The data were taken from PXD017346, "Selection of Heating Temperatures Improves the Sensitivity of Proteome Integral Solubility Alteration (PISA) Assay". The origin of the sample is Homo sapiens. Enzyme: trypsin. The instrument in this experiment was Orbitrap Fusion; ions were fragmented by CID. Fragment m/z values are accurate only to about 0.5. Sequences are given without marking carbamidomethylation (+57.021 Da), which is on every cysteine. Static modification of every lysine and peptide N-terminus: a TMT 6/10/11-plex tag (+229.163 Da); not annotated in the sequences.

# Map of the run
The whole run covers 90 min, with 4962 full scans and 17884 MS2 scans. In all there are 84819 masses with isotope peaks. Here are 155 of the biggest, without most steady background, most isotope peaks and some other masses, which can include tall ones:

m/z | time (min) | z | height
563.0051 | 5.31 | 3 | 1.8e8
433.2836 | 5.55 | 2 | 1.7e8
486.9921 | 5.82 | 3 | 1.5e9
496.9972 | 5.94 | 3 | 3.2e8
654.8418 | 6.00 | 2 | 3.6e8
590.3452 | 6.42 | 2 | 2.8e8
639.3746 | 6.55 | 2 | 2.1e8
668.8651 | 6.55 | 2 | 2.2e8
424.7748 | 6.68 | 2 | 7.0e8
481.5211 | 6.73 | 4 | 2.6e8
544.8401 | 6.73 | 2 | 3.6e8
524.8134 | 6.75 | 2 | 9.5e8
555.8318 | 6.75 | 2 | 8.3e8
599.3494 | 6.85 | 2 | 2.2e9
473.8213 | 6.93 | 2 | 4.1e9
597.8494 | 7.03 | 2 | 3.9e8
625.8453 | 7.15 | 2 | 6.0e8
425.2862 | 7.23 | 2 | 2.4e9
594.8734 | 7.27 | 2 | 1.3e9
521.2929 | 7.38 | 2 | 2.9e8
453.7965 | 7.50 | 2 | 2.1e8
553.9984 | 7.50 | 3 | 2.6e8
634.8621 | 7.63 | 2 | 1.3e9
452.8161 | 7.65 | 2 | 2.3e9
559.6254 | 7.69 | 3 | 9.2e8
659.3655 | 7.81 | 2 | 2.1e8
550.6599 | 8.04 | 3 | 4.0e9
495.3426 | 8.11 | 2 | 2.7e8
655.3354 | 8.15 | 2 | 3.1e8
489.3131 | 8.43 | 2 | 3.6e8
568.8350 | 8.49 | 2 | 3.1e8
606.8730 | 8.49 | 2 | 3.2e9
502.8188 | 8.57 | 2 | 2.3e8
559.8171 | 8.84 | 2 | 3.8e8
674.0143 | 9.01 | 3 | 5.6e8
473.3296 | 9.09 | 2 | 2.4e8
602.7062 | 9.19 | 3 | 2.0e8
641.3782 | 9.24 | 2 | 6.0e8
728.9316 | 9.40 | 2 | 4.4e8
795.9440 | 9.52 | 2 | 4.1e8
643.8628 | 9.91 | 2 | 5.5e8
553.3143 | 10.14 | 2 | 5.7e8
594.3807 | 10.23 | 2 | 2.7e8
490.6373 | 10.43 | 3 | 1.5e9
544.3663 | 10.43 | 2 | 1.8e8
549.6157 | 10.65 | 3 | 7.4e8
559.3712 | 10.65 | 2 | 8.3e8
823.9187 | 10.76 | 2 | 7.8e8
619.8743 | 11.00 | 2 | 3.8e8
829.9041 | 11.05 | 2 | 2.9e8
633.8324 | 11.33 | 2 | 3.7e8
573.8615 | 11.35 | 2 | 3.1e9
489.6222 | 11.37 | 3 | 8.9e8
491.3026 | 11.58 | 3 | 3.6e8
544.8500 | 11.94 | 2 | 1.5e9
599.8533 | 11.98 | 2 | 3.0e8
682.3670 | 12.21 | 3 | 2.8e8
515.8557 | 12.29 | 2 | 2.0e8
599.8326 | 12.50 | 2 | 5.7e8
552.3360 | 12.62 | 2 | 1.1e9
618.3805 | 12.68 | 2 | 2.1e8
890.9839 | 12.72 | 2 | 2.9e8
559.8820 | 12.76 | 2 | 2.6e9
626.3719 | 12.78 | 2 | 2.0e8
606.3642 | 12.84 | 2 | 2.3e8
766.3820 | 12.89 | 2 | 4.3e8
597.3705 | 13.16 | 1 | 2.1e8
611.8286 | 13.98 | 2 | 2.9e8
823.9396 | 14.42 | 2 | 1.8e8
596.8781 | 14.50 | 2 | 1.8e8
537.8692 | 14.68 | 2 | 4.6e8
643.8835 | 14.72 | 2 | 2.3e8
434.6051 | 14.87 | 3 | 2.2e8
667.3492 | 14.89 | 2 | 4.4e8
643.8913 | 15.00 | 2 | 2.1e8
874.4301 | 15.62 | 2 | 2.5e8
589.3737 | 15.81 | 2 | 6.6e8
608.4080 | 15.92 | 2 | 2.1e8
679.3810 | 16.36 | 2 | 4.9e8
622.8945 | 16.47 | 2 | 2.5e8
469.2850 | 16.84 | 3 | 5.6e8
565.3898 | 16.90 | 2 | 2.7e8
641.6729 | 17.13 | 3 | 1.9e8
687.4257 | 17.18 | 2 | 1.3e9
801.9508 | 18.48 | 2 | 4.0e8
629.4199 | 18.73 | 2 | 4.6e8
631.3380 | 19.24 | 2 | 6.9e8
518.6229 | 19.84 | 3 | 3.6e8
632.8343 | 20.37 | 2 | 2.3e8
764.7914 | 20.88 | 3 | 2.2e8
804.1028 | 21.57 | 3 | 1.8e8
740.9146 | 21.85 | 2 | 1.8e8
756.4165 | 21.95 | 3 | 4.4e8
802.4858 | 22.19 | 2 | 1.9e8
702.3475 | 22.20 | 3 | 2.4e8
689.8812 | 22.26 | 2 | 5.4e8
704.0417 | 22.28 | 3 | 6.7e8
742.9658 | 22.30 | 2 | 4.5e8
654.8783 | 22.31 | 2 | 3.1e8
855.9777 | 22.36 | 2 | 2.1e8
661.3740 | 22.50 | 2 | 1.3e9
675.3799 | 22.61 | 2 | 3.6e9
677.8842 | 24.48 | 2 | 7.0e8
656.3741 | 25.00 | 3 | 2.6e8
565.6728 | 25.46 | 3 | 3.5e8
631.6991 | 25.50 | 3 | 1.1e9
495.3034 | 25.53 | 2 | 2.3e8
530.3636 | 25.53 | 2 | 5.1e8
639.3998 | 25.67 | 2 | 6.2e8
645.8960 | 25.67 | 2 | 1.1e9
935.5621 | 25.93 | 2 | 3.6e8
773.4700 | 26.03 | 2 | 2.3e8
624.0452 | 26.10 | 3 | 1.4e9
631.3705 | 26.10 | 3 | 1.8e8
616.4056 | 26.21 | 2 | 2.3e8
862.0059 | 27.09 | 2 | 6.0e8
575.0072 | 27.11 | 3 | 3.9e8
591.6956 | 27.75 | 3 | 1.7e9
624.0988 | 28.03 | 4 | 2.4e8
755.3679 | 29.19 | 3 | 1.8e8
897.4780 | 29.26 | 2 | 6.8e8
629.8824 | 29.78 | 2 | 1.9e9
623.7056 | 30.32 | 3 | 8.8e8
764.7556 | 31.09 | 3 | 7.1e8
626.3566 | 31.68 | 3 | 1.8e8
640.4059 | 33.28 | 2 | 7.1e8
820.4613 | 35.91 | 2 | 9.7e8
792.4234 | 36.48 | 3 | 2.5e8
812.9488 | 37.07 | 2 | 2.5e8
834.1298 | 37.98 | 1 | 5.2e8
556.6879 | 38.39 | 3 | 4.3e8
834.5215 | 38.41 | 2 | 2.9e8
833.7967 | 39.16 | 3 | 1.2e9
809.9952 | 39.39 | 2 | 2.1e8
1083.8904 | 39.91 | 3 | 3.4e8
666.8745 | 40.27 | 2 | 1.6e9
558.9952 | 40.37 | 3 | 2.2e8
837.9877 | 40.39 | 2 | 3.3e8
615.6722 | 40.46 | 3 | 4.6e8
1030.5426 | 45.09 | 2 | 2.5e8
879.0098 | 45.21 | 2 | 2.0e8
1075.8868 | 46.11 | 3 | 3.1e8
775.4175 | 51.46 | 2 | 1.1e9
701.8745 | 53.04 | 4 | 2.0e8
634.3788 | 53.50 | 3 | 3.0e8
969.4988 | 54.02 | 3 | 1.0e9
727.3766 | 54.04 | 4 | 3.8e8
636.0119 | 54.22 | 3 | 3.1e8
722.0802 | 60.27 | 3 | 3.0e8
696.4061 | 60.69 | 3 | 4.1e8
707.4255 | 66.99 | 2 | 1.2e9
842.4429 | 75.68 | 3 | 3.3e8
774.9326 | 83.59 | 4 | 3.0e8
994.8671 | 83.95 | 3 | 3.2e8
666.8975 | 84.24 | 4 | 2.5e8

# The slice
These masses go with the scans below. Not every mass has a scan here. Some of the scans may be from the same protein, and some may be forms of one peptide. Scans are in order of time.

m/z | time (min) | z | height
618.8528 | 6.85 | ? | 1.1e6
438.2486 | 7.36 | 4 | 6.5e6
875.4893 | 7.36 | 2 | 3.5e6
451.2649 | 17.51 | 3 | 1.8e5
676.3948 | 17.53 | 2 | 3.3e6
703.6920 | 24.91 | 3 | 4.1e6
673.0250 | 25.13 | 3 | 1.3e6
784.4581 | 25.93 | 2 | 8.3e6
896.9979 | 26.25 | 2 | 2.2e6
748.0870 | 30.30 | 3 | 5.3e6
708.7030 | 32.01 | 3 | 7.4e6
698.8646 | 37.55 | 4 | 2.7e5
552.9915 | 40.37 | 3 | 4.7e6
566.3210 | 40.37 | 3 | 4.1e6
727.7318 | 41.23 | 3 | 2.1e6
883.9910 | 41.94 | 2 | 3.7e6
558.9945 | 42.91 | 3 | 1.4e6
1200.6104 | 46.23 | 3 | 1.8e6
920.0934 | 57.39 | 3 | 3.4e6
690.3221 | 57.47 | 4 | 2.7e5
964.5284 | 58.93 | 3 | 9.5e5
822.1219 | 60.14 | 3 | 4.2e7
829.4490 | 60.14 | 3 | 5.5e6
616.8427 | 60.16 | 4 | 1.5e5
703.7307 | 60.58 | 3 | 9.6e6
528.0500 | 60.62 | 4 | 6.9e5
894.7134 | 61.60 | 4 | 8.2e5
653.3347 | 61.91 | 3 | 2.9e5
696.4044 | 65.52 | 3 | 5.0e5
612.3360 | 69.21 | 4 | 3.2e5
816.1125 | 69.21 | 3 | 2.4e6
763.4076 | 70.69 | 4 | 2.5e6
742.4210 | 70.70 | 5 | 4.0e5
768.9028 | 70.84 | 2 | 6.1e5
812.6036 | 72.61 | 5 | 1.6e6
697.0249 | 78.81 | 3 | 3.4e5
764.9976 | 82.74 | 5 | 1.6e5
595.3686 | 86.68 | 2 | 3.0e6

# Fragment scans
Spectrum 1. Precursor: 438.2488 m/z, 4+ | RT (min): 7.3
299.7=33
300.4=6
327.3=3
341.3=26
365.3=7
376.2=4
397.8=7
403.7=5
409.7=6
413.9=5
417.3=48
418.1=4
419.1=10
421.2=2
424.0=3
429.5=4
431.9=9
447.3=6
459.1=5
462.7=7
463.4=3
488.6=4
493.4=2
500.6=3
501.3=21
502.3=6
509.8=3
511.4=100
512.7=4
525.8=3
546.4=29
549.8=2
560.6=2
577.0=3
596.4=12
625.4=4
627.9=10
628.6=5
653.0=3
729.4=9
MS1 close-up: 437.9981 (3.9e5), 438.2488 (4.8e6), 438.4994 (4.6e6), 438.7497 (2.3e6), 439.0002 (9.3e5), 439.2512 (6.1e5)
Best candidate: TVAPMPPAQDHK
How sure: 0.99
From: Trifunctional purine biosynthetic protein adenosine-3 (GART, P22102)
Peaks accounted for: b4²⁺ 299.7, y7³⁺ 341.3, y1 376.2, y9³⁺ 417.3, b3 501.3, b3 iso1 502.3, y7²⁺ 511.4, y8²⁺ 577.0, y9²⁺ 625.4, b5 729.4

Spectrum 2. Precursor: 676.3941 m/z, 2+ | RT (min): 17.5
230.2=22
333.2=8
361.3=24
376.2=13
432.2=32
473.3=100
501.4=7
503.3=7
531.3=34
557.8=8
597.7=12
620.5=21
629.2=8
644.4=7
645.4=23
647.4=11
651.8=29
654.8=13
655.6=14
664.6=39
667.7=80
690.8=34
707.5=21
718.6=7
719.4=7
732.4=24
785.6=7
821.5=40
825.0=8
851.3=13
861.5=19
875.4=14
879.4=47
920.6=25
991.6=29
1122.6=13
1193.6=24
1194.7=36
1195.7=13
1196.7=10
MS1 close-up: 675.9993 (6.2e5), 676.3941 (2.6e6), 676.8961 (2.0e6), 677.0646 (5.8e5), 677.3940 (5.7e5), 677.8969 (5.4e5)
Best candidate: MAVNSFPK
How sure: 0.99
From: WW domain-containing adapter protein with coiled-coil (WAC, Q9BTA9)
Peaks accounted for: a1 333.2, b1 361.3, y1 376.2, b2 432.2, y2 473.3, a3 503.3, b3 531.3, y3 620.5, b4 645.4, prec-H2O²⁺ 667.7, y4 707.5, b5 732.4, y5 821.5, b6-H2O 861.5, b6 879.4, y6 920.6, y7 991.6

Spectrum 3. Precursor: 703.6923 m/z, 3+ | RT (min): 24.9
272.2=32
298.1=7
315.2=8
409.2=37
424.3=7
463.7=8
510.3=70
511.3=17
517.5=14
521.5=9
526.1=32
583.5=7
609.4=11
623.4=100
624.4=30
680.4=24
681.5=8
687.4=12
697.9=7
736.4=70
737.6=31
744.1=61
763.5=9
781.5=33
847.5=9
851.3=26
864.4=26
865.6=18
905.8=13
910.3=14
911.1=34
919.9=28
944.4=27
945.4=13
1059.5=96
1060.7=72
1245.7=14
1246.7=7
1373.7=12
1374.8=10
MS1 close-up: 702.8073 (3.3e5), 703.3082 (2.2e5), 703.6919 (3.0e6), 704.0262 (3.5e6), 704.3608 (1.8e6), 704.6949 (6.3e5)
Best candidate: GETYTYDWQLITHPR
How sure: 0.99
From: Dyslexia-associated protein KIAA0319-like protein (KIAA0319L, Q8IZA0)
Peaks accounted for: y2 272.2, y3 409.2, y4 510.3, y4 iso1 511.3, b7-H2O²⁺ 521.5, y8²⁺ 526.1, y9²⁺ 583.5, y5 623.4, y5 iso1 624.4, b4 680.4, b4 iso1 681.5, b9²⁺ 687.4, prec-H2O³⁺ 697.9, y6 736.4, y6 iso1 737.6, b10²⁺ 744.1, b5-H2O 763.5, b5 781.5, y13²⁺ or y7-NH3 847.5, b12²⁺ 851.3, y7 864.4, b13²⁺ 919.9, b6 944.4, b6 iso1 945.4, b7 1059.5, b8 1245.7, b8 iso1 1246.7, b9 1373.7, b9 iso1 1374.8

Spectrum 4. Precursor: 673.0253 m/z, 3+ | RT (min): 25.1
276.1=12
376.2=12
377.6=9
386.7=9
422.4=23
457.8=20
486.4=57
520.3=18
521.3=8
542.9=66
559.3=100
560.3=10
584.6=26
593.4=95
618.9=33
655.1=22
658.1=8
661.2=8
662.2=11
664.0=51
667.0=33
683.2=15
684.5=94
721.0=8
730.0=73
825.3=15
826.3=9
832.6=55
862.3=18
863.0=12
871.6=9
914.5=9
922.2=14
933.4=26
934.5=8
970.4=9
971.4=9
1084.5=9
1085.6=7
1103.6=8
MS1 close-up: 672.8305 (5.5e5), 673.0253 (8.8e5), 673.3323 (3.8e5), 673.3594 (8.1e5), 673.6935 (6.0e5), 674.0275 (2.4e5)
Best candidate: SPAESAAAGLTCLPSVTR
How sure: 0.90
From: Vesicle transport protein SFT2C (SFT2D3, Q587I9)
Peaks accounted for: y2 276.1, b7²⁺ 422.4, b9²⁺ 486.4, b10²⁺ 542.9, y5 559.3, y5 iso1 560.3, b11-H2O²⁺ 584.6, b11²⁺ 593.4, prec-H2O³⁺ 667.0, b5-H2O 683.2, b13-H2O²⁺ 721.0, b13²⁺ 730.0, b7-H2O 825.3, b7-H2O iso1 826.3, y7 832.6, b16-H2O²⁺ 862.3, b16²⁺ 871.6, b8 914.5, b17²⁺ 922.2, y8 933.4, y8 iso1 934.5, b9 971.4, b10 1084.5, y10 1103.6

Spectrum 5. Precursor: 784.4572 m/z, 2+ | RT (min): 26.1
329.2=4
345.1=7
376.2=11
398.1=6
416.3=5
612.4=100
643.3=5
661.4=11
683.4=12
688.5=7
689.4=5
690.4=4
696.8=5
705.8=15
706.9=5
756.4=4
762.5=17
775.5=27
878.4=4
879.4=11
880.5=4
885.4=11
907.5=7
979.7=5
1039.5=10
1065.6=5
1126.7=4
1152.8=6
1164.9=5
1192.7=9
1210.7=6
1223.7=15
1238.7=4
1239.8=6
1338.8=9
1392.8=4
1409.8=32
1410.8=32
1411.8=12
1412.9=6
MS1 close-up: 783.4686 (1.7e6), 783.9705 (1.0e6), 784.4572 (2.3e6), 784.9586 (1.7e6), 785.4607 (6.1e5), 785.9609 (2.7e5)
Best candidate: DALNIETAIK with a sodium ion in place of a proton (+21.982 Da) (unlocalised)
How sure: 0.90
From: Annexin A2 (ANXA2, P07355) (or a close relative)
Peaks accounted for: b1 345.1, y1 376.2, b2-H2O 398.1, b2 416.3, y9²⁺ 612.4, y4 661.4, b5 756.4, prec-H2O²⁺ 775.5, a6 879.4, y7 1039.5, y8 1152.8, b9 1192.7, y9 1223.7

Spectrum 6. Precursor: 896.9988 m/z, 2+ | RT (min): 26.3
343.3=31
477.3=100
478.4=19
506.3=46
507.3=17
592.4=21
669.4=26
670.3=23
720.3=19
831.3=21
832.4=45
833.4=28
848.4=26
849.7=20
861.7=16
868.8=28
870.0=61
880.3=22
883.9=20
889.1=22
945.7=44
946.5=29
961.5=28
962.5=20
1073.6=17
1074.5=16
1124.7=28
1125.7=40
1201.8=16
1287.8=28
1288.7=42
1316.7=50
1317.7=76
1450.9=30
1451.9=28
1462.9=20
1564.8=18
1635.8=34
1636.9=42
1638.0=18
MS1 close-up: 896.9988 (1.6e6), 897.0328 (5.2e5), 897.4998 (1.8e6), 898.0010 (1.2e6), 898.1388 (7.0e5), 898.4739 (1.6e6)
Best candidate: LYYYIQQDTK
How sure: 0.99
From: Annexin A2 (ANXA2, P07355) (or a close relative)
Peaks accounted for: b1 343.3, y2 477.3, b2 506.3, b2 iso1 507.3, y3 592.4, b3 669.4, y4 720.3, b4 832.4, b4 iso1 833.4, y5 848.4, b5 945.7, b5 iso1 946.5, y6 961.5, y6 iso1 962.5, b6 1073.6, y7 1124.7, y8 1287.8, b8 1316.7, y9 1450.9, y9 iso1 1451.9

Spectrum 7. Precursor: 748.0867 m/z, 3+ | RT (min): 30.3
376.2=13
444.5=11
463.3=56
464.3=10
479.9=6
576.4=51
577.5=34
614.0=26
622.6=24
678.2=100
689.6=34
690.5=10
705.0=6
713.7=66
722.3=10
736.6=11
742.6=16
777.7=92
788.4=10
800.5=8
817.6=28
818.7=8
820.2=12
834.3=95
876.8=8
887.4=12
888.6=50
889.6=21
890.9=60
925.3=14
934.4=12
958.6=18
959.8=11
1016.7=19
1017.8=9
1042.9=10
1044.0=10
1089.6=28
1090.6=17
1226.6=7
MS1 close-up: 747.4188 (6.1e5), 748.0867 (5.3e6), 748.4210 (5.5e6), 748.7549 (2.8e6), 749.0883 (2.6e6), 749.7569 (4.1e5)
Best candidate: GLECVVAMHQAQLISK
How sure: 0.99
From: Eukaryotic translation initiation factor 5 (EIF5, P55010)
Peaks accounted for: y1 376.2, y2 463.3, y2 iso1 464.3, y3 576.4, b9²⁺ 614.0, b10²⁺ 678.2, y4 689.6, y4 iso1 690.5, b11²⁺ 713.7, y12²⁺ or b12²⁺ 777.7, b5 788.4, y5-NH3 800.5, y5 817.6, y5 iso1 818.7, b13²⁺ 834.3, b6 887.4, y6 888.6, y6 iso1 889.6, b14²⁺ 890.9, b15²⁺ 934.4, b7 958.6, b7 iso1 959.8, y7 1016.7, y7 iso1 1017.8, b8 1089.6, b8 iso1 1090.6, b9 1226.6

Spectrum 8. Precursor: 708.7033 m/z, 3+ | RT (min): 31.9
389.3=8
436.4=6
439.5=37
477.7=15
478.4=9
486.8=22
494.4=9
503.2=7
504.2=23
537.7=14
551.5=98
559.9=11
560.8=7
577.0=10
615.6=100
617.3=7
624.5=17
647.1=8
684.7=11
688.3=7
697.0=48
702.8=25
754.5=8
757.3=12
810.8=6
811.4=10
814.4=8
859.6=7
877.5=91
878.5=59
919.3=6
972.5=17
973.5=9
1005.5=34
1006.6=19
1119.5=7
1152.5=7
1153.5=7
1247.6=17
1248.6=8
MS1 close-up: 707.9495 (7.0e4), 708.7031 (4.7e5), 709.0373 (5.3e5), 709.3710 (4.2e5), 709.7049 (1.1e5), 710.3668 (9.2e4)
Best candidate: VADGGGAGGTFQPYLDTLR
How sure: 0.90
From: Signal recognition particle receptor subunit beta (SRPRB, Q9Y5M8)
Peaks accounted for: y3 389.3, b9²⁺ 436.4, y7²⁺ 439.5, b10-H2O²⁺ 477.7, b10²⁺ 486.8, y8²⁺ 503.2, y4 504.2, b11-H2O²⁺ 551.5, y9²⁺ 577.0, y5 617.3, b12²⁺ 624.5, y12²⁺ 684.7, prec-H2O³⁺ 702.8, b14²⁺ 754.5, b7 757.3, b15²⁺ 810.8, b8 814.4, y7 877.5, y7 iso1 878.5, b10 972.5, b10 iso1 973.5, y8 1005.5, y8 iso1 1006.6, b11 1119.5, y9 1152.5, b12 1247.6, b12 iso1 1248.6

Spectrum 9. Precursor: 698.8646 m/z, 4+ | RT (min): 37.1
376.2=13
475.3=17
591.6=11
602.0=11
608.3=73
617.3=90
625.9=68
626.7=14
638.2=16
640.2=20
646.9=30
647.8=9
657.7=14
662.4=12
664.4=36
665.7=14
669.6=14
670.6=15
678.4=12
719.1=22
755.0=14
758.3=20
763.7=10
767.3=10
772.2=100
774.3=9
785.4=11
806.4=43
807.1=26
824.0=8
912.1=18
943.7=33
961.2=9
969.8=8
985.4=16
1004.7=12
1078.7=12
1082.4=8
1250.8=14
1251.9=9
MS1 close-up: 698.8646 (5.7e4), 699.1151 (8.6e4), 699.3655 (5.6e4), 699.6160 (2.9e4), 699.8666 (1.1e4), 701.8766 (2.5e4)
Best candidate: TFYIAEQVSHHPPISAFYVSNR
How sure: 0.90
From: Oxysterol-binding protein-related protein 8 (OSBPL8, Q9BZF1)
Peaks accounted for: y3 376.2, y4 475.3, b8²⁺ 591.6, y11²⁺ 625.9, y5 638.2, b11²⁺ 772.2, y6 785.4, y14²⁺ 806.4, y8 943.7, b16²⁺ 1004.7, y11 or b9-H2O 1250.8

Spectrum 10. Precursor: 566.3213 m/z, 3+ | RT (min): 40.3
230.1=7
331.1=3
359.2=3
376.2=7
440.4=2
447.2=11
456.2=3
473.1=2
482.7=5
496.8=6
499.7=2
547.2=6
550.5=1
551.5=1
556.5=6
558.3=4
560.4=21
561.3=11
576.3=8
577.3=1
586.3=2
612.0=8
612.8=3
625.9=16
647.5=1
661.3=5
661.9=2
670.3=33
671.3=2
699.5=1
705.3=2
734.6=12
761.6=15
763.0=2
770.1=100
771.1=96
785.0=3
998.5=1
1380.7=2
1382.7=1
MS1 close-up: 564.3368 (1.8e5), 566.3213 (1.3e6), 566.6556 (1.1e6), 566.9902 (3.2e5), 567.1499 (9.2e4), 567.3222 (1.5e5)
Best candidate: ENLISALEEAK with a sodium ion in place of a proton (+21.982 Da) (unlocalised)
How sure: 0.90
From: Trifunctional purine biosynthetic protein adenosine-3 (GART, P22102)
Peaks accounted for: a1 331.1, y1 376.2, y2 447.2, y8-H2O²⁺ 547.2, y8²⁺ 556.5, prec-H2O³⁺ 560.4, y3 576.3, y3 iso1 577.3, b3 586.3, b9²⁺ 625.9, y10²⁺ 670.3, b4 699.5, y7 998.5

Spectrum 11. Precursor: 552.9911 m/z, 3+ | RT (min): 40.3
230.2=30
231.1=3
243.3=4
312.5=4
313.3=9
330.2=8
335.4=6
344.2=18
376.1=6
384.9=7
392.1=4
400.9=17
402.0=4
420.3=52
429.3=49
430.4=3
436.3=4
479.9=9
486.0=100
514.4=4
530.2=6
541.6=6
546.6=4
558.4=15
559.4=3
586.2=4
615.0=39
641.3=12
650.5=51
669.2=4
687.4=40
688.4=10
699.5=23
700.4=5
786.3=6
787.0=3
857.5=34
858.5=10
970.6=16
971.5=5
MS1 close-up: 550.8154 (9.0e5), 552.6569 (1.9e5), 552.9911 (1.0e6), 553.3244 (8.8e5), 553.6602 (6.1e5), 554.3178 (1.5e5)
Best candidate: ENLISALEE[Dehydrated]AK
How sure: 0.35
Next best: ENLISALE[Dehydrated]EAK (prob. 0.25); anything else (prob. 0.40)
These differ only in where the modification sits.
From: Trifunctional purine biosynthetic protein adenosine-3 (GART, P22102), if the peptide is right
Peaks accounted for under the best match: y4²⁺ 344.2, y1 376.1, b5-H2O²⁺ 384.9, y5²⁺ 400.9, b6-H2O²⁺ 420.3, b6²⁺ or y2-H2O 429.3, y6²⁺ 436.3, y7²⁺ 479.9, b7²⁺ 486.0, y3 558.4, y3 iso1 559.4, b3 586.2, b10²⁺ or y10-H2O²⁺ 641.3, y4 687.4, y4 iso1 688.4, b4 699.5, b4 iso1 700.4, b5 786.3, b6 857.5, b6 iso1 858.5, b7 970.6, b7 iso1 971.5

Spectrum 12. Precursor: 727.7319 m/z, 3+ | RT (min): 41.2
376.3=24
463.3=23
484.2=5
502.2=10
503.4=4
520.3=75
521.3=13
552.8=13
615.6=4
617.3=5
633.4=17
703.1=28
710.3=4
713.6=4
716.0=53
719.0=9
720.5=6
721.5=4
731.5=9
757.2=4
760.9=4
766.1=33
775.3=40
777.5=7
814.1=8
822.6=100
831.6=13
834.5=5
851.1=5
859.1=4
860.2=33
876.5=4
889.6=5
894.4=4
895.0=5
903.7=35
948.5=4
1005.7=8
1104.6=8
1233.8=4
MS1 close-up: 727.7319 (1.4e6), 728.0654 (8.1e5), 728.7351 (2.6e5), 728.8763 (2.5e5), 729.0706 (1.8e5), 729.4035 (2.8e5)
Best candidate: ADFLVTEVENGGSLGSK
How sure: 0.99
From: Pyruvate kinase PKM (PKM, P14618)
Peaks accounted for: y1 376.3, y2 463.3, y3-H2O 502.2, y3-H2O iso1 503.4, y3 520.3, y3 iso1 521.3, b8²⁺ 552.8, b9²⁺ 617.3, y4 633.4, b11²⁺ 703.1, y5 720.5, b12²⁺ 731.5, b13-H2O²⁺ 766.1, b13²⁺ 775.3, y6 777.5, b14-H2O²⁺ 822.6, b14²⁺ 831.6, y7 834.5, b15-H2O²⁺ 851.1, b15²⁺ 860.2, b6 876.5, b16-H2O²⁺ 894.4, b16²⁺ 903.7, y8 948.5, b7 1005.7, b8 1104.6, b9 1233.8

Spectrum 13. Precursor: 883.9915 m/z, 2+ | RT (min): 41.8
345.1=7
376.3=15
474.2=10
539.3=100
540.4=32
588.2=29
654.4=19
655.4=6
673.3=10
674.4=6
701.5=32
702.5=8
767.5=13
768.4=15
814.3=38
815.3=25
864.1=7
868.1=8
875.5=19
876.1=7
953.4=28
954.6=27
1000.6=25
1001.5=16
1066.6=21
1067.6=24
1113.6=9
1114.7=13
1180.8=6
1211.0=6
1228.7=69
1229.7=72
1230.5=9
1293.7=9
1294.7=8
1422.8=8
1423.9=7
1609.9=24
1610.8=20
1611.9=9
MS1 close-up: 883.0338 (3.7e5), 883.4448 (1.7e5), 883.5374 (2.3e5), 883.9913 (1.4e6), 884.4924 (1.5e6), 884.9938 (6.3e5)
Best candidate: DENILWLDYK
How sure: 0.99
From: Pyruvate kinase PKM (PKM, P14618)
Peaks accounted for: b1 345.1, y1 376.3, b2 474.2, y2 539.3, y2 iso1 540.4, b3 588.2, y3 654.4, y3 iso1 655.4, a4 673.3, b4 701.5, b4 iso1 702.5, y4 767.5, b5 814.3, b5 iso1 815.3, y5 953.4, b6 1000.6, b6 iso1 1001.5, y6 1066.6, b7 1113.6, b8 1228.7, y8 1293.7, y8 iso1 1294.7, y9 1422.8, y9 iso1 1423.9

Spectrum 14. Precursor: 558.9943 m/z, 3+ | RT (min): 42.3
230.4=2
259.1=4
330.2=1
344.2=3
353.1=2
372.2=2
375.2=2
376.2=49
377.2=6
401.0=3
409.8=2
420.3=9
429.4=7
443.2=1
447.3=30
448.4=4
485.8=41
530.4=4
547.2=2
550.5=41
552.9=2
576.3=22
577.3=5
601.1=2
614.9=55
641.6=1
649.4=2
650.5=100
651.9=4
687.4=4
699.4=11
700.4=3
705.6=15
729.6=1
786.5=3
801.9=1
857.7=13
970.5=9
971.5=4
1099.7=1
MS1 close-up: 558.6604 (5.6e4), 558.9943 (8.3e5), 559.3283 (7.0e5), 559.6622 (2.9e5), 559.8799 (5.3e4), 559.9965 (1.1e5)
Compared with scan 10, this peptide measures about 21.98 Da lighter. The peaks in common include that scan's b4, y1, y2 and y3. Moved by the same mass, divided by the ion's charge: scan 10's b9²⁺ to 614.9.
Best candidate: ENLISALEEAK
How sure: 0.99
From: Trifunctional purine biosynthetic protein adenosine-3 (GART, P22102)
Peaks accounted for: y4²⁺ 353.1, y1 376.2, y1 iso1 377.2, b6-H2O²⁺ 420.3, y2 447.3, y2 iso1 448.4, b7²⁺ 485.8, b8²⁺ 550.5, y3 576.3, y3 iso1 577.3, b9²⁺ 614.9, b10²⁺ 650.5, y4-H2O 687.4, b4 699.4, b4 iso1 700.4, y4 705.6, b5 786.5, b6 857.7, b7 970.5, b7 iso1 971.5, b8 1099.7

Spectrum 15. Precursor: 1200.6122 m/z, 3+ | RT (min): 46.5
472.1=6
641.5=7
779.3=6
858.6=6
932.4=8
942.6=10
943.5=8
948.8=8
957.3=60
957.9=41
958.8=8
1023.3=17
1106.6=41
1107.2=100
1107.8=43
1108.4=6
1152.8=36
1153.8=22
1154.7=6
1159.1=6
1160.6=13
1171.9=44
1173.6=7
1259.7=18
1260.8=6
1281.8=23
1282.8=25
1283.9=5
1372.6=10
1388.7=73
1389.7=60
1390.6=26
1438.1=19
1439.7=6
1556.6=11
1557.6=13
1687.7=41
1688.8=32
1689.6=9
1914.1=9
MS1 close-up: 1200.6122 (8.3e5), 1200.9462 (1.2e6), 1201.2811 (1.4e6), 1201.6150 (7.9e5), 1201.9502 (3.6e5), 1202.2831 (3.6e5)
Best candidate: EEEGLAN[Deamidated]GSAAEPAMPNTYGVEPLPQEVLK
How sure: 0.80
Next best: anything else (prob. 0.20)
From: DNA replication licensing factor MCM2 (MCM2, P49736), if the peptide is right
Peaks accounted for: y6²⁺ 472.1, y9²⁺ 641.5, b6 858.6, y6 942.6, y15²⁺ 957.3, y18²⁺ 1106.6, y8 1152.8, y8 iso1 1153.8, b11 1259.7, b11 iso1 1260.8, y9 1281.8, b12 1388.7, b12 iso1 1389.7, y11 1438.1, b15 1687.7, b15 iso1 1688.8

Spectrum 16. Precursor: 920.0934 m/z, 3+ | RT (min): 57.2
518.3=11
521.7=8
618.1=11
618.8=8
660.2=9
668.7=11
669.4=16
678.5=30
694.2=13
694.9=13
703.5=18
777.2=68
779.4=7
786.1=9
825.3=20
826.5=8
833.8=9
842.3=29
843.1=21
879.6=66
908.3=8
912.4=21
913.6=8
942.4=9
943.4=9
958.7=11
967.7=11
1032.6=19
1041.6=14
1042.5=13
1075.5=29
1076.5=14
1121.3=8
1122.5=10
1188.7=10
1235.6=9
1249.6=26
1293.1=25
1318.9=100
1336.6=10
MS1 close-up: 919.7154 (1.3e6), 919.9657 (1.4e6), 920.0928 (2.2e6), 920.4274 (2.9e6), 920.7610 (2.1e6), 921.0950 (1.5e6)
Best candidate: SLDDSCSQLTSFLYSFCQQSR
How sure: 0.99
From: Glycogen [starch] synthase, muscle (GYS1, P13807)
Peaks accounted for: y4 518.3, y10²⁺ or b10²⁺ 668.7, b11-H2O²⁺ or y11-NH3²⁺ 703.5, b12-H2O²⁺ 777.2, b12²⁺ 786.1, y6 825.3, y6 iso1 826.5, b13²⁺ 842.3, y7 912.4, y7 iso1 913.6, b15²⁺ 967.7, y8 1075.5, y8 iso1 1076.5, b17²⁺ 1121.3, b8 1122.5, y9 1188.7, b9 1235.6, b19²⁺ 1249.6, b20²⁺ 1293.1, b10 1336.6

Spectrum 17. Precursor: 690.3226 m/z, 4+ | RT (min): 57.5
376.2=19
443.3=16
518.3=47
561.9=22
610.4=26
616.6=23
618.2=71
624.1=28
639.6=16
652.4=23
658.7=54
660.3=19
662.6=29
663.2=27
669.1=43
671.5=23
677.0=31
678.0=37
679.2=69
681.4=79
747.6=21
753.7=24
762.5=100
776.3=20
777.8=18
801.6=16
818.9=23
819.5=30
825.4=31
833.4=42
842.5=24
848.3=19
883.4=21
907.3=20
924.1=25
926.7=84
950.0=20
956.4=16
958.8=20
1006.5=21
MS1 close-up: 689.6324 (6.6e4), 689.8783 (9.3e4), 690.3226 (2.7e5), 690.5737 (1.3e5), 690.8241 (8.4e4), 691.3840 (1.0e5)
The same neutral mass as scan 16, in a different charge state and at about the same time. Recurring here: scan 16's b13²⁺, y4 and y6.
Best candidate: SLDDSCSQLTSFLYSFCQQSR
How sure: 0.90
From: Glycogen [starch] synthase, muscle (GYS1, P13807)
Peaks accounted for: y4 518.3, b4 or y5-H2O 660.3, b10²⁺ 669.1, y5 678.0, y12²⁺ 762.5, y13²⁺ 818.9, y6 825.4, b13-H2O²⁺ 833.4, b13²⁺ 842.5, b6 907.3, b14²⁺ 924.1, y15²⁺ 926.7, y16²⁺ 1006.5

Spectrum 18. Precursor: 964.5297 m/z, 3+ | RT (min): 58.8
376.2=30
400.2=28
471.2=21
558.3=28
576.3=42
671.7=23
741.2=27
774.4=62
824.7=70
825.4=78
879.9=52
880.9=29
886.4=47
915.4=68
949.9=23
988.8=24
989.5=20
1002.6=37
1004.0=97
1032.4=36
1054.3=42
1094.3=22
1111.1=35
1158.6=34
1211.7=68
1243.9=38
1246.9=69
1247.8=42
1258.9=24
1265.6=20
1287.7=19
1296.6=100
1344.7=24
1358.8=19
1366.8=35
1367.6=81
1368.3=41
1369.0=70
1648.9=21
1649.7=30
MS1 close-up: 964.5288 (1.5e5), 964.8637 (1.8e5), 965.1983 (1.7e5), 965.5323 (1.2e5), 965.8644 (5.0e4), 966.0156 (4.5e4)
Best candidate: none found

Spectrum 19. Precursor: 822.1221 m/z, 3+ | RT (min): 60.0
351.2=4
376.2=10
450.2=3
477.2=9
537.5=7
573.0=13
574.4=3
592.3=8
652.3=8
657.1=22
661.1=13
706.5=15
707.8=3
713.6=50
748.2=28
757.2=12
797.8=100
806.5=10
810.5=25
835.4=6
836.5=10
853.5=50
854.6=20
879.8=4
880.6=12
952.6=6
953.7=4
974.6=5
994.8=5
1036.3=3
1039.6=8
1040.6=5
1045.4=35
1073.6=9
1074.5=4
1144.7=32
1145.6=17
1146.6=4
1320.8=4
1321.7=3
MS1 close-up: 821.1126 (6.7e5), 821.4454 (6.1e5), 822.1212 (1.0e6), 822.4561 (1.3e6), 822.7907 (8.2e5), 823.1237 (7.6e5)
Best candidate: LWNTTEVAPALSVFNDTK
How sure: 0.99
From: Striatin (STRN, O43815)
Peaks accounted for: y1 376.2, y2 or y6²⁺ 477.2, b8²⁺ 573.0, y3-H2O 574.4, y3 592.3, b10²⁺ 657.1, y10²⁺ 661.1, y4 706.5, b11²⁺ 713.6, b12-H2O²⁺ 748.2, b12²⁺ 757.2, b13-H2O²⁺ 797.8, b13²⁺ 806.5, y13²⁺ 810.5, y5-H2O 835.4, y5-NH3 836.5, y5 853.5, y5 iso1 854.6, y6 952.6, y6 iso1 953.7, b6 974.6, y7 1039.6, y7 iso1 1040.6, b17²⁺ 1045.4, b7 1073.6, b7 iso1 1074.5, b8 1144.7, b8 iso1 1145.6, y10 1320.8, y10 iso1 1321.7

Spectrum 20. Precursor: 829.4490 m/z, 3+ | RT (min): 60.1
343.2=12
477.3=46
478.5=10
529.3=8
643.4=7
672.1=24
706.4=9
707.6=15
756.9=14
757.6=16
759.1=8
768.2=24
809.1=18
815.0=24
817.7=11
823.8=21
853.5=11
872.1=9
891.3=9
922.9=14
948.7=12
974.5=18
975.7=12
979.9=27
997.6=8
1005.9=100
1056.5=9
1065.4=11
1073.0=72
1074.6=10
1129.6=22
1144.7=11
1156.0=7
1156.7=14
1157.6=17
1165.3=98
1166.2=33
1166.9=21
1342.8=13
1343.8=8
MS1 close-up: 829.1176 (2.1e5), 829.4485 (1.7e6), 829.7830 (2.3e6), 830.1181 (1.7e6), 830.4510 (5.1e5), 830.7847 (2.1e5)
Best candidate: none found

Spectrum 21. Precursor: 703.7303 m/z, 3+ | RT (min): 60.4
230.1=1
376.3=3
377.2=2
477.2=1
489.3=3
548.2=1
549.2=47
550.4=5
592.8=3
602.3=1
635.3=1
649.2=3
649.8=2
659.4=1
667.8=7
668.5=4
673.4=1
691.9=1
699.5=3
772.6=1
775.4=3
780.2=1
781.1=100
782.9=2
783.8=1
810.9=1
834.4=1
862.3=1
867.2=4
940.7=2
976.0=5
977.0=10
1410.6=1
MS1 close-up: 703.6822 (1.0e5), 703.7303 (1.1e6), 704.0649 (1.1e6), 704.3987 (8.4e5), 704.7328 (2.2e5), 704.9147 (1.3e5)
Best candidate: no peptide assigned

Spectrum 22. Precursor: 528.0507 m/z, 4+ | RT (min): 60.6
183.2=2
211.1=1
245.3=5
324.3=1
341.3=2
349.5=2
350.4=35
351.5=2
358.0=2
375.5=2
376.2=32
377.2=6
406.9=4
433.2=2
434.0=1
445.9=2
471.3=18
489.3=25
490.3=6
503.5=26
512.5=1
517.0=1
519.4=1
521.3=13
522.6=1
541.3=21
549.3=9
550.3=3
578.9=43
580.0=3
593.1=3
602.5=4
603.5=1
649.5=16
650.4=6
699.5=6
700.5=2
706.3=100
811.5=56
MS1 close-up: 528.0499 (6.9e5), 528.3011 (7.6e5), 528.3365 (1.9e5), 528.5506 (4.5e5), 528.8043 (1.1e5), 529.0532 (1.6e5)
Best candidate: FGDPECQVILPLLK and a sodium ion in place of a proton (+21.982 Da), position not fixed by the fragments
How sure: 0.90
From: Trifunctional purine biosynthetic protein adenosine-3 (GART, P22102)
Peaks accounted for: y2²⁺ 245.3, y4²⁺ 350.4, y1 376.2, y5²⁺ 406.9, y2 489.3, y2 iso1 490.3, a3 521.3, b3 549.3, b3 iso1 550.3, y3 602.5, y3 iso1 603.5, b9²⁺ 649.5, y4 699.5, y4 iso1 700.5, b10²⁺ 706.3

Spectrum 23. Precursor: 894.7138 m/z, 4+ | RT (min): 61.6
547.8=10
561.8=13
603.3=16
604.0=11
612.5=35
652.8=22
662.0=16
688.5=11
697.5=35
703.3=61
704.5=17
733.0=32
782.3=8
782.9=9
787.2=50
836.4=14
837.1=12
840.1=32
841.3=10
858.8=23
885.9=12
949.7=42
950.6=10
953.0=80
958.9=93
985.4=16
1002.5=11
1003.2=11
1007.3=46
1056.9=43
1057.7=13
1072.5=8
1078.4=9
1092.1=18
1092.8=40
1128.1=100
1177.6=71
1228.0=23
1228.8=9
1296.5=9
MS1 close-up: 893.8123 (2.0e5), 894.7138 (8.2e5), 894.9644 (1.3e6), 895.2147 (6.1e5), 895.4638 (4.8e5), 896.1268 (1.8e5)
Best candidate: DNEDGPQHTVAAVDLLVPGVGELFGGGLREER
How sure: 0.90
From: Asparaginyl-tRNA synthetase (NARS2, Q96I59)
Peaks accounted for: b8²⁺ 561.8, b9²⁺ 612.5, b10²⁺ 662.0, b11²⁺ 697.5, b4 703.3, b12²⁺ 733.0, b13²⁺ 782.3, y15²⁺ 787.2, y16²⁺ 836.4, b14²⁺ 840.1, y18²⁺ 949.7, b16²⁺ 953.0, y28³⁺ 958.9, b7 985.4, b17²⁺ or y9-H2O 1002.5, y19²⁺ 1007.3, y20²⁺ 1056.9, y21²⁺ 1092.1, y22²⁺ 1128.1, y23²⁺ 1177.6, y24²⁺ 1228.0, y25²⁺ 1296.5

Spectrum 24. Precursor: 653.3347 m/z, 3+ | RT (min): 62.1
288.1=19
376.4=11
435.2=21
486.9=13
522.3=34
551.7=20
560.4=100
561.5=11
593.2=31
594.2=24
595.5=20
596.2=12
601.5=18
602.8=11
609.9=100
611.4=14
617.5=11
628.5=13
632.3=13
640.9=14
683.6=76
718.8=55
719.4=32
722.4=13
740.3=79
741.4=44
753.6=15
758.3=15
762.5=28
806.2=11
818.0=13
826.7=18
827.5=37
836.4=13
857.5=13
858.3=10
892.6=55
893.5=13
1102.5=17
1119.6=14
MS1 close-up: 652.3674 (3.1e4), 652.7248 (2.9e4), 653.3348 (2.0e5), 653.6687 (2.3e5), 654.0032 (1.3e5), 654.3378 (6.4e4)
Best candidate: GVEQDVDM[Oxidation]VFASFIR
How sure: 0.99
From: Pyruvate kinase PKM (PKM, P14618)
Peaks accounted for: y2 288.1, y3 435.2, b7²⁺ 486.9, y4 522.3, b8²⁺ 560.4, y5 593.2, b9²⁺ 609.9, b10²⁺ 683.6, b11²⁺ 718.8, y12²⁺ or y6-H2O 722.4, y6 740.3, y6 iso1 741.4, b5 758.3, b12²⁺ 762.5, y14²⁺ or b13²⁺ 836.4, b6 857.5, b14²⁺ 892.6, b8-NH3 1102.5, b8 1119.6

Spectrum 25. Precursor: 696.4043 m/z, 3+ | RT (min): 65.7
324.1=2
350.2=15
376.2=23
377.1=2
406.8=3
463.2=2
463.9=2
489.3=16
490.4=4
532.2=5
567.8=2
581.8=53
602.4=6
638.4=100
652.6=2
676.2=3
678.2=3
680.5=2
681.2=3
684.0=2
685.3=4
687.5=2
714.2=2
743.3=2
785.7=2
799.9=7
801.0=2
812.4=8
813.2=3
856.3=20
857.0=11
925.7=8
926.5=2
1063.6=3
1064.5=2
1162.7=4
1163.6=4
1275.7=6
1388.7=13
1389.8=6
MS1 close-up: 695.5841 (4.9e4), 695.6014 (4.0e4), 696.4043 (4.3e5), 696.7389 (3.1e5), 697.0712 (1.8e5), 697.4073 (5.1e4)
Compared with scan 22, this peptide measures about 21.98 Da lighter. Recurring here: that scan's y1, y2, y3, y4²⁺ and y5²⁺. Moved by the same mass, divided by the ion's charge: scan 22's b9²⁺ to 638.4.
Best candidate: FGDPECQVILPLLK
How sure: 0.99
From: Trifunctional purine biosynthetic protein adenosine-3 (GART, P22102)
Peaks accounted for: y4²⁺ 350.2, y1 376.2, y5²⁺ 406.8, y6²⁺ 463.2, y2 489.3, y2 iso1 490.4, b8²⁺ 581.8, y3 602.4, b9²⁺ 638.4, b12²⁺ 799.9, y5 812.4, y13²⁺ or b13²⁺ 856.3, y6 925.7, b7 1063.6, b7 iso1 1064.5, b8 1162.7, b8 iso1 1163.6, b9 1275.7, b10 1388.7, b10 iso1 1389.8

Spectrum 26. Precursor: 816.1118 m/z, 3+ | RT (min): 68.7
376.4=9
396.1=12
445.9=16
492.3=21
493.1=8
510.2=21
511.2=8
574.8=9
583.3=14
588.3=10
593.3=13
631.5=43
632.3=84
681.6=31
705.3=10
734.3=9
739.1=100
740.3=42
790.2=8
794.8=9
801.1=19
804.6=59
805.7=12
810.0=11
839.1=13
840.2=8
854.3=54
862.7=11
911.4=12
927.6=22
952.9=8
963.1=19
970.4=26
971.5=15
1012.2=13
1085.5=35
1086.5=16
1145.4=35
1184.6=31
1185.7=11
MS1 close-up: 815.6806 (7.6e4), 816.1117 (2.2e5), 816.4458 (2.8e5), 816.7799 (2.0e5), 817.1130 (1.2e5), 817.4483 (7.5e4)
Relative to scan 24, the neutral mass is about 488.33 Da heavier. Recurring here: scan 24's y5. Shifted by that mass, divided by the ion's charge: that scan's b8²⁺ to 804.6 (b10²⁺ here), b9²⁺ to 854.3 (b11²⁺ here), b10²⁺ to 927.6 (b12²⁺ here), b11²⁺ to 963.1 (b13²⁺ here).
Best candidate: KFGVEQDVDMVFASFIR
How sure: 0.99
From: Pyruvate kinase PKM (PKM, P14618)
Peaks accounted for: b3²⁺ 396.1, b4²⁺ 445.9, b5²⁺ 510.2, y5 593.3, b7²⁺ 632.3, b8²⁺ 681.6, y12-H2O²⁺ 705.3, b2 734.3, b9²⁺ 739.1, b10²⁺ 804.6, prec-H2O³⁺ 810.0, b11²⁺ 854.3, b12²⁺ 927.6, b13²⁺ 963.1, y8 970.4, y8 iso1 971.5, y9 1085.5, y9 iso1 1086.5, y10 1184.6, y10 iso1 1185.7

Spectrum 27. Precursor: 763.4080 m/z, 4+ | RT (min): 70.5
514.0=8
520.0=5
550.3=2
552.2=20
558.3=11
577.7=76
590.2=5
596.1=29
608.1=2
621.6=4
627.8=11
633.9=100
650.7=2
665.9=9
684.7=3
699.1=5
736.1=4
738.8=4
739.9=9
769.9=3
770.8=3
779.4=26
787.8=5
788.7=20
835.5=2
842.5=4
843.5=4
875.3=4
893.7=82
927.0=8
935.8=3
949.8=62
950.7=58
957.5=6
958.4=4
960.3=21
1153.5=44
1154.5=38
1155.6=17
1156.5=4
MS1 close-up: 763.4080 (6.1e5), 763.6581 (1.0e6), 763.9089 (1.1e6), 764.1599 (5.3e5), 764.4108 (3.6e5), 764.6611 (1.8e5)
Best candidate: VIFHPEFLSSTSPLLPVDYEEFVR
How sure: 0.90
From: Glycogen [starch] synthase, muscle (GYS1, P13807)
Peaks accounted for: y9²⁺ 577.7, y10²⁺ 633.9, y12²⁺ 738.8, b12-H2O²⁺ or b12-NH3²⁺ 779.4, y6 842.5, b15²⁺ 949.8, y7 957.5, y7 iso1 958.4, y9 1153.5, y9 iso1 1154.5

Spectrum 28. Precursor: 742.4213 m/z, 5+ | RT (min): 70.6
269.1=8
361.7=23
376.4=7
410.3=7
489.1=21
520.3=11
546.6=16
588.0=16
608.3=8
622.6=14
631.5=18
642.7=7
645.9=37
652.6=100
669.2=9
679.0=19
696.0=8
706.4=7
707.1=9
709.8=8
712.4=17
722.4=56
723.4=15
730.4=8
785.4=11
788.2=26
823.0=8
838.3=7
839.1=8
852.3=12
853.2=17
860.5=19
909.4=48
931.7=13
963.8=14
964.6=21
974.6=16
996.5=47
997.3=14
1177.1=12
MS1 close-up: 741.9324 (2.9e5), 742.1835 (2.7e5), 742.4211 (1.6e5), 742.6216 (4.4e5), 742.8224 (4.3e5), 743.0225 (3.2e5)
Best candidate: AVHANPPTLLLPVAHMLEVGDPDDLAFLRK
How sure: 0.99
From: Mannosyl-oligosaccharide glucosidase (MOGS, Q13724)
Peaks accounted for: b3²⁺ 269.1, b5²⁺ 361.7, y1 376.4, b6²⁺ 410.3, y6²⁺ 489.1, y7²⁺ 546.6, b15³⁺ 588.0, b4 608.3, b10²⁺ 622.6, b16³⁺ 631.5, y3 645.9, y9²⁺ 652.6, b17³⁺ 669.2, b11²⁺ 679.0, y16³⁺ 696.0, b18³⁺ 712.4, b5 722.4, b5 iso1 723.4, y12²⁺ 788.2, y21³⁺ 860.5, y14²⁺ 909.4, y23³⁺ 931.7, y15²⁺ 974.6, y25³⁺ 996.5

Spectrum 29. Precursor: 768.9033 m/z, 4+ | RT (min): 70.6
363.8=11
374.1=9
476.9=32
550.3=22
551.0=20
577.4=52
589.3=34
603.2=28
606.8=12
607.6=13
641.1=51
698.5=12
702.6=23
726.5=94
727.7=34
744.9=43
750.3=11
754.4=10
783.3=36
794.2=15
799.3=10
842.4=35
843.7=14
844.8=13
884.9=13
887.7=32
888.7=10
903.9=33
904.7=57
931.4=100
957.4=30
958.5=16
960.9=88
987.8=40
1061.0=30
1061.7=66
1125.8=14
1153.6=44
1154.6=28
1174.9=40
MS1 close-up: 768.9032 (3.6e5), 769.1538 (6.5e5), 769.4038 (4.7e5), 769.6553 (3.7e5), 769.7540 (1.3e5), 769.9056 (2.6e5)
Best candidate: not identified

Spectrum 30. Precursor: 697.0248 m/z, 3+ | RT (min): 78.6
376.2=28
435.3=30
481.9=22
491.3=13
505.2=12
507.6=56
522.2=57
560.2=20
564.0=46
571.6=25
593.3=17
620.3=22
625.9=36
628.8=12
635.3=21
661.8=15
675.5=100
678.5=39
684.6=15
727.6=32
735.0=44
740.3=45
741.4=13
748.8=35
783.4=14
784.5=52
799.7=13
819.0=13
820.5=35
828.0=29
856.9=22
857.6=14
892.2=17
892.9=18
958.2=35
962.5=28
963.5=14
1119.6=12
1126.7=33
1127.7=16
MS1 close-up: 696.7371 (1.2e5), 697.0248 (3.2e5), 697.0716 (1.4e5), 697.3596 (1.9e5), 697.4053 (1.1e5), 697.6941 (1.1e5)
Against scan 26, the neutral mass is about 357.26 Da lighter. The peaks in common include scan 26's y5. Moved by the same mass, divided by the ion's charge: scan 26's b9²⁺ to 560.2 (b8²⁺ here), b10²⁺ to 625.9 (b9²⁺ here), b11²⁺ to 675.5 (b10²⁺ here), b12²⁺ to 748.8 (b11²⁺ here), b13²⁺ to 784.5 (b12²⁺ here).
Best candidate: FGVEQDVDMVFASFIR
How sure: 0.90
From: Pyruvate kinase PKM (PKM, P14618)
Peaks accounted for: y3 435.3, a3 or y4-NH3 505.2, y4 522.2, b8²⁺ 560.2, y5 593.3, b9²⁺ 625.9, b10²⁺ 675.5, y6 740.3, y6 iso1 741.4, b11²⁺ 748.8, b12²⁺ 784.5, b13-H2O²⁺ 819.0, b13²⁺ 828.0, y15²⁺ 856.9, b15²⁺ 958.2, b8 1119.6

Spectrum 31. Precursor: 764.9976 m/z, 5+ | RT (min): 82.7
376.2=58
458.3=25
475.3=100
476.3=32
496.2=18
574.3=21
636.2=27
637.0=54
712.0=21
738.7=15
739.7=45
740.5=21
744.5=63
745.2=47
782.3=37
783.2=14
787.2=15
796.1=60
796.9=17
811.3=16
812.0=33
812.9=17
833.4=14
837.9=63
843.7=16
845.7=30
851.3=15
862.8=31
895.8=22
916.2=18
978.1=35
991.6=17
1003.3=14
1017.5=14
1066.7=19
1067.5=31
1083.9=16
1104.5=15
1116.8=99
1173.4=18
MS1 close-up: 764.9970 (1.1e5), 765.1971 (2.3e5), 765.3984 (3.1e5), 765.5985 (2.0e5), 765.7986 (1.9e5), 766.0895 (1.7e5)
Best candidate: DLPQTMDQIQDQFNDLVISDGSSLEDLVVK
How sure: 0.60
Next best: anything else (prob. 0.40)
From: Polyadenylate-binding protein-interacting protein 2 (PAIP2, Q9BPZ3), if the peptide is right
Peaks accounted for: y1 376.2, b2 or y2-NH3 458.3, y2 475.3, y2 iso1 476.3, y3 574.3, y12²⁺ 739.7, y13²⁺ 796.1, y14²⁺ 845.7, b16²⁺ 1066.7

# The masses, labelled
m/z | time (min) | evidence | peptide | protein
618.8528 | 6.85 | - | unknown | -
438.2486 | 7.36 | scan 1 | TVAPMPPAQDHK | GART
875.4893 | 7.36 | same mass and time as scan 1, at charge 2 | TVAPMPPAQDHK | GART
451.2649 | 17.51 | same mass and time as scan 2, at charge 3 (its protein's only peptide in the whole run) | MAVNSFPK | WAC (rests on one peptide)
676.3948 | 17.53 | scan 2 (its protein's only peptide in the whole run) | MAVNSFPK | WAC (rests on one peptide)
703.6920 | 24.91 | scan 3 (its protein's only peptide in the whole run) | GETYTYDWQLITHPR | KIAA0319L (rests on one peptide)
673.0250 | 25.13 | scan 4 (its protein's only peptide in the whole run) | SPAESAAAGLTCLPSVTR | SFT2D3 (rests on one peptide)
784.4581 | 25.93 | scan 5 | DALNIETAIK + a sodium ion in place of a proton (+21.982 Da) (site open) | ANXA2 (or a close relative)
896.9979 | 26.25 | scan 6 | LYYYIQQDTK | ANXA2 (or a close relative)
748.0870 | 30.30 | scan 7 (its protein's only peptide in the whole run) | GLECVVAMHQAQLISK | EIF5 (rests on one peptide)
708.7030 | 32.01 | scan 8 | VADGGGAGGTFQPYLDTLR | SRPRB
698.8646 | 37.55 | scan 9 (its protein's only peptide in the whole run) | TFYIAEQVSHHPPISAFYVSNR | OSBPL8 (rests on one peptide)
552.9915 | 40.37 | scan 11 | ENLISALEE[Dehydrated]AK (only a guess) | GART, if the peptide is right
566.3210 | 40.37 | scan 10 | ENLISALEEAK and a sodium ion in place of a proton (+21.982 Da), position not fixed by the fragments | GART
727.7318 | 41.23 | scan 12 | ADFLVTEVENGGSLGSK | PKM
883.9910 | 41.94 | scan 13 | DENILWLDYK | PKM
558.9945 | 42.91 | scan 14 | ENLISALEEAK | GART
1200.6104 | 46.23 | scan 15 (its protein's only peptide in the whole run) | EEEGLAN[Deamidated]GSAAEPAMPNTYGVEPLPQEVLK (uncertain) | MCM2, if the peptide is right (rests on one peptide)
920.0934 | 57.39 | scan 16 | SLDDSCSQLTSFLYSFCQQSR | GYS1
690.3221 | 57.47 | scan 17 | SLDDSCSQLTSFLYSFCQQSR | GYS1
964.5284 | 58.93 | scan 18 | unknown | -
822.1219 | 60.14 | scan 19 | LWNTTEVAPALSVFNDTK | STRN
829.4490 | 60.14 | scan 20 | unknown | -
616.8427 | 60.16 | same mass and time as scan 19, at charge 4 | LWNTTEVAPALSVFNDTK | STRN
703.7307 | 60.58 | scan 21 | unknown | -
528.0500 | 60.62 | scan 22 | FGDPECQVILPLLK + a sodium ion in place of a proton (+21.982 Da) (site open) | GART
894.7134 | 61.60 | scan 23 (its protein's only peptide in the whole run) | DNEDGPQHTVAAVDLLVPGVGELFGGGLREER | NARS2 (rests on one peptide)
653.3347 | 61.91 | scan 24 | GVEQDVDM[Oxidation]VFASFIR | PKM
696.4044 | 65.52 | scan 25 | FGDPECQVILPLLK | GART
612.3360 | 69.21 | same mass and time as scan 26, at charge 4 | KFGVEQDVDMVFASFIR | PKM
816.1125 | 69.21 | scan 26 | KFGVEQDVDMVFASFIR | PKM
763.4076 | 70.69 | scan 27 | VIFHPEFLSSTSPLLPVDYEEFVR | GYS1
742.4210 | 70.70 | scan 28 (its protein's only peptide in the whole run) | AVHANPPTLLLPVAHMLEVGDPDDLAFLRK | MOGS (rests on one peptide)
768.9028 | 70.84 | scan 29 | unknown | -
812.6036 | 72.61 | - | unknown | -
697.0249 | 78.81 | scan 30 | FGVEQDVDMVFASFIR | PKM
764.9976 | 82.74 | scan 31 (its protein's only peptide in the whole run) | DLPQTMDQIQDQFNDLVISDGSSLEDLVVK (uncertain) | PAIP2, if the peptide is right (rests on one peptide)
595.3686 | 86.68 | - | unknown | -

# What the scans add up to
- Scans 1, 10, 14, 22 and 25: 3 peptides of Trifunctional purine biosynthetic protein adenosine-3 (GART, P22102). These scans cover residues 208-219, 293-306 and 394-404 of its 1010 residues. Scan 11 may belong here too.
- Scans 5 and 6: 2 peptides of Annexin A2 (ANXA2, P07355). These scans cover residues 38-47 and 315-324 of its 339 residues. Each could also come from a close relative.
- Scans 12, 13, 24, 26 and 30: 5 peptides of Pyruvate kinase PKM (PKM, P14618). These scans cover residues 153-162, 190-206 and 230-246 of its 531 residues.
- Scans 16, 17 and 27: 2 peptides of Glycogen [starch] synthase, muscle (GYS1, P13807). These scans cover residues 475-498 and 559-579 of its 737 residues.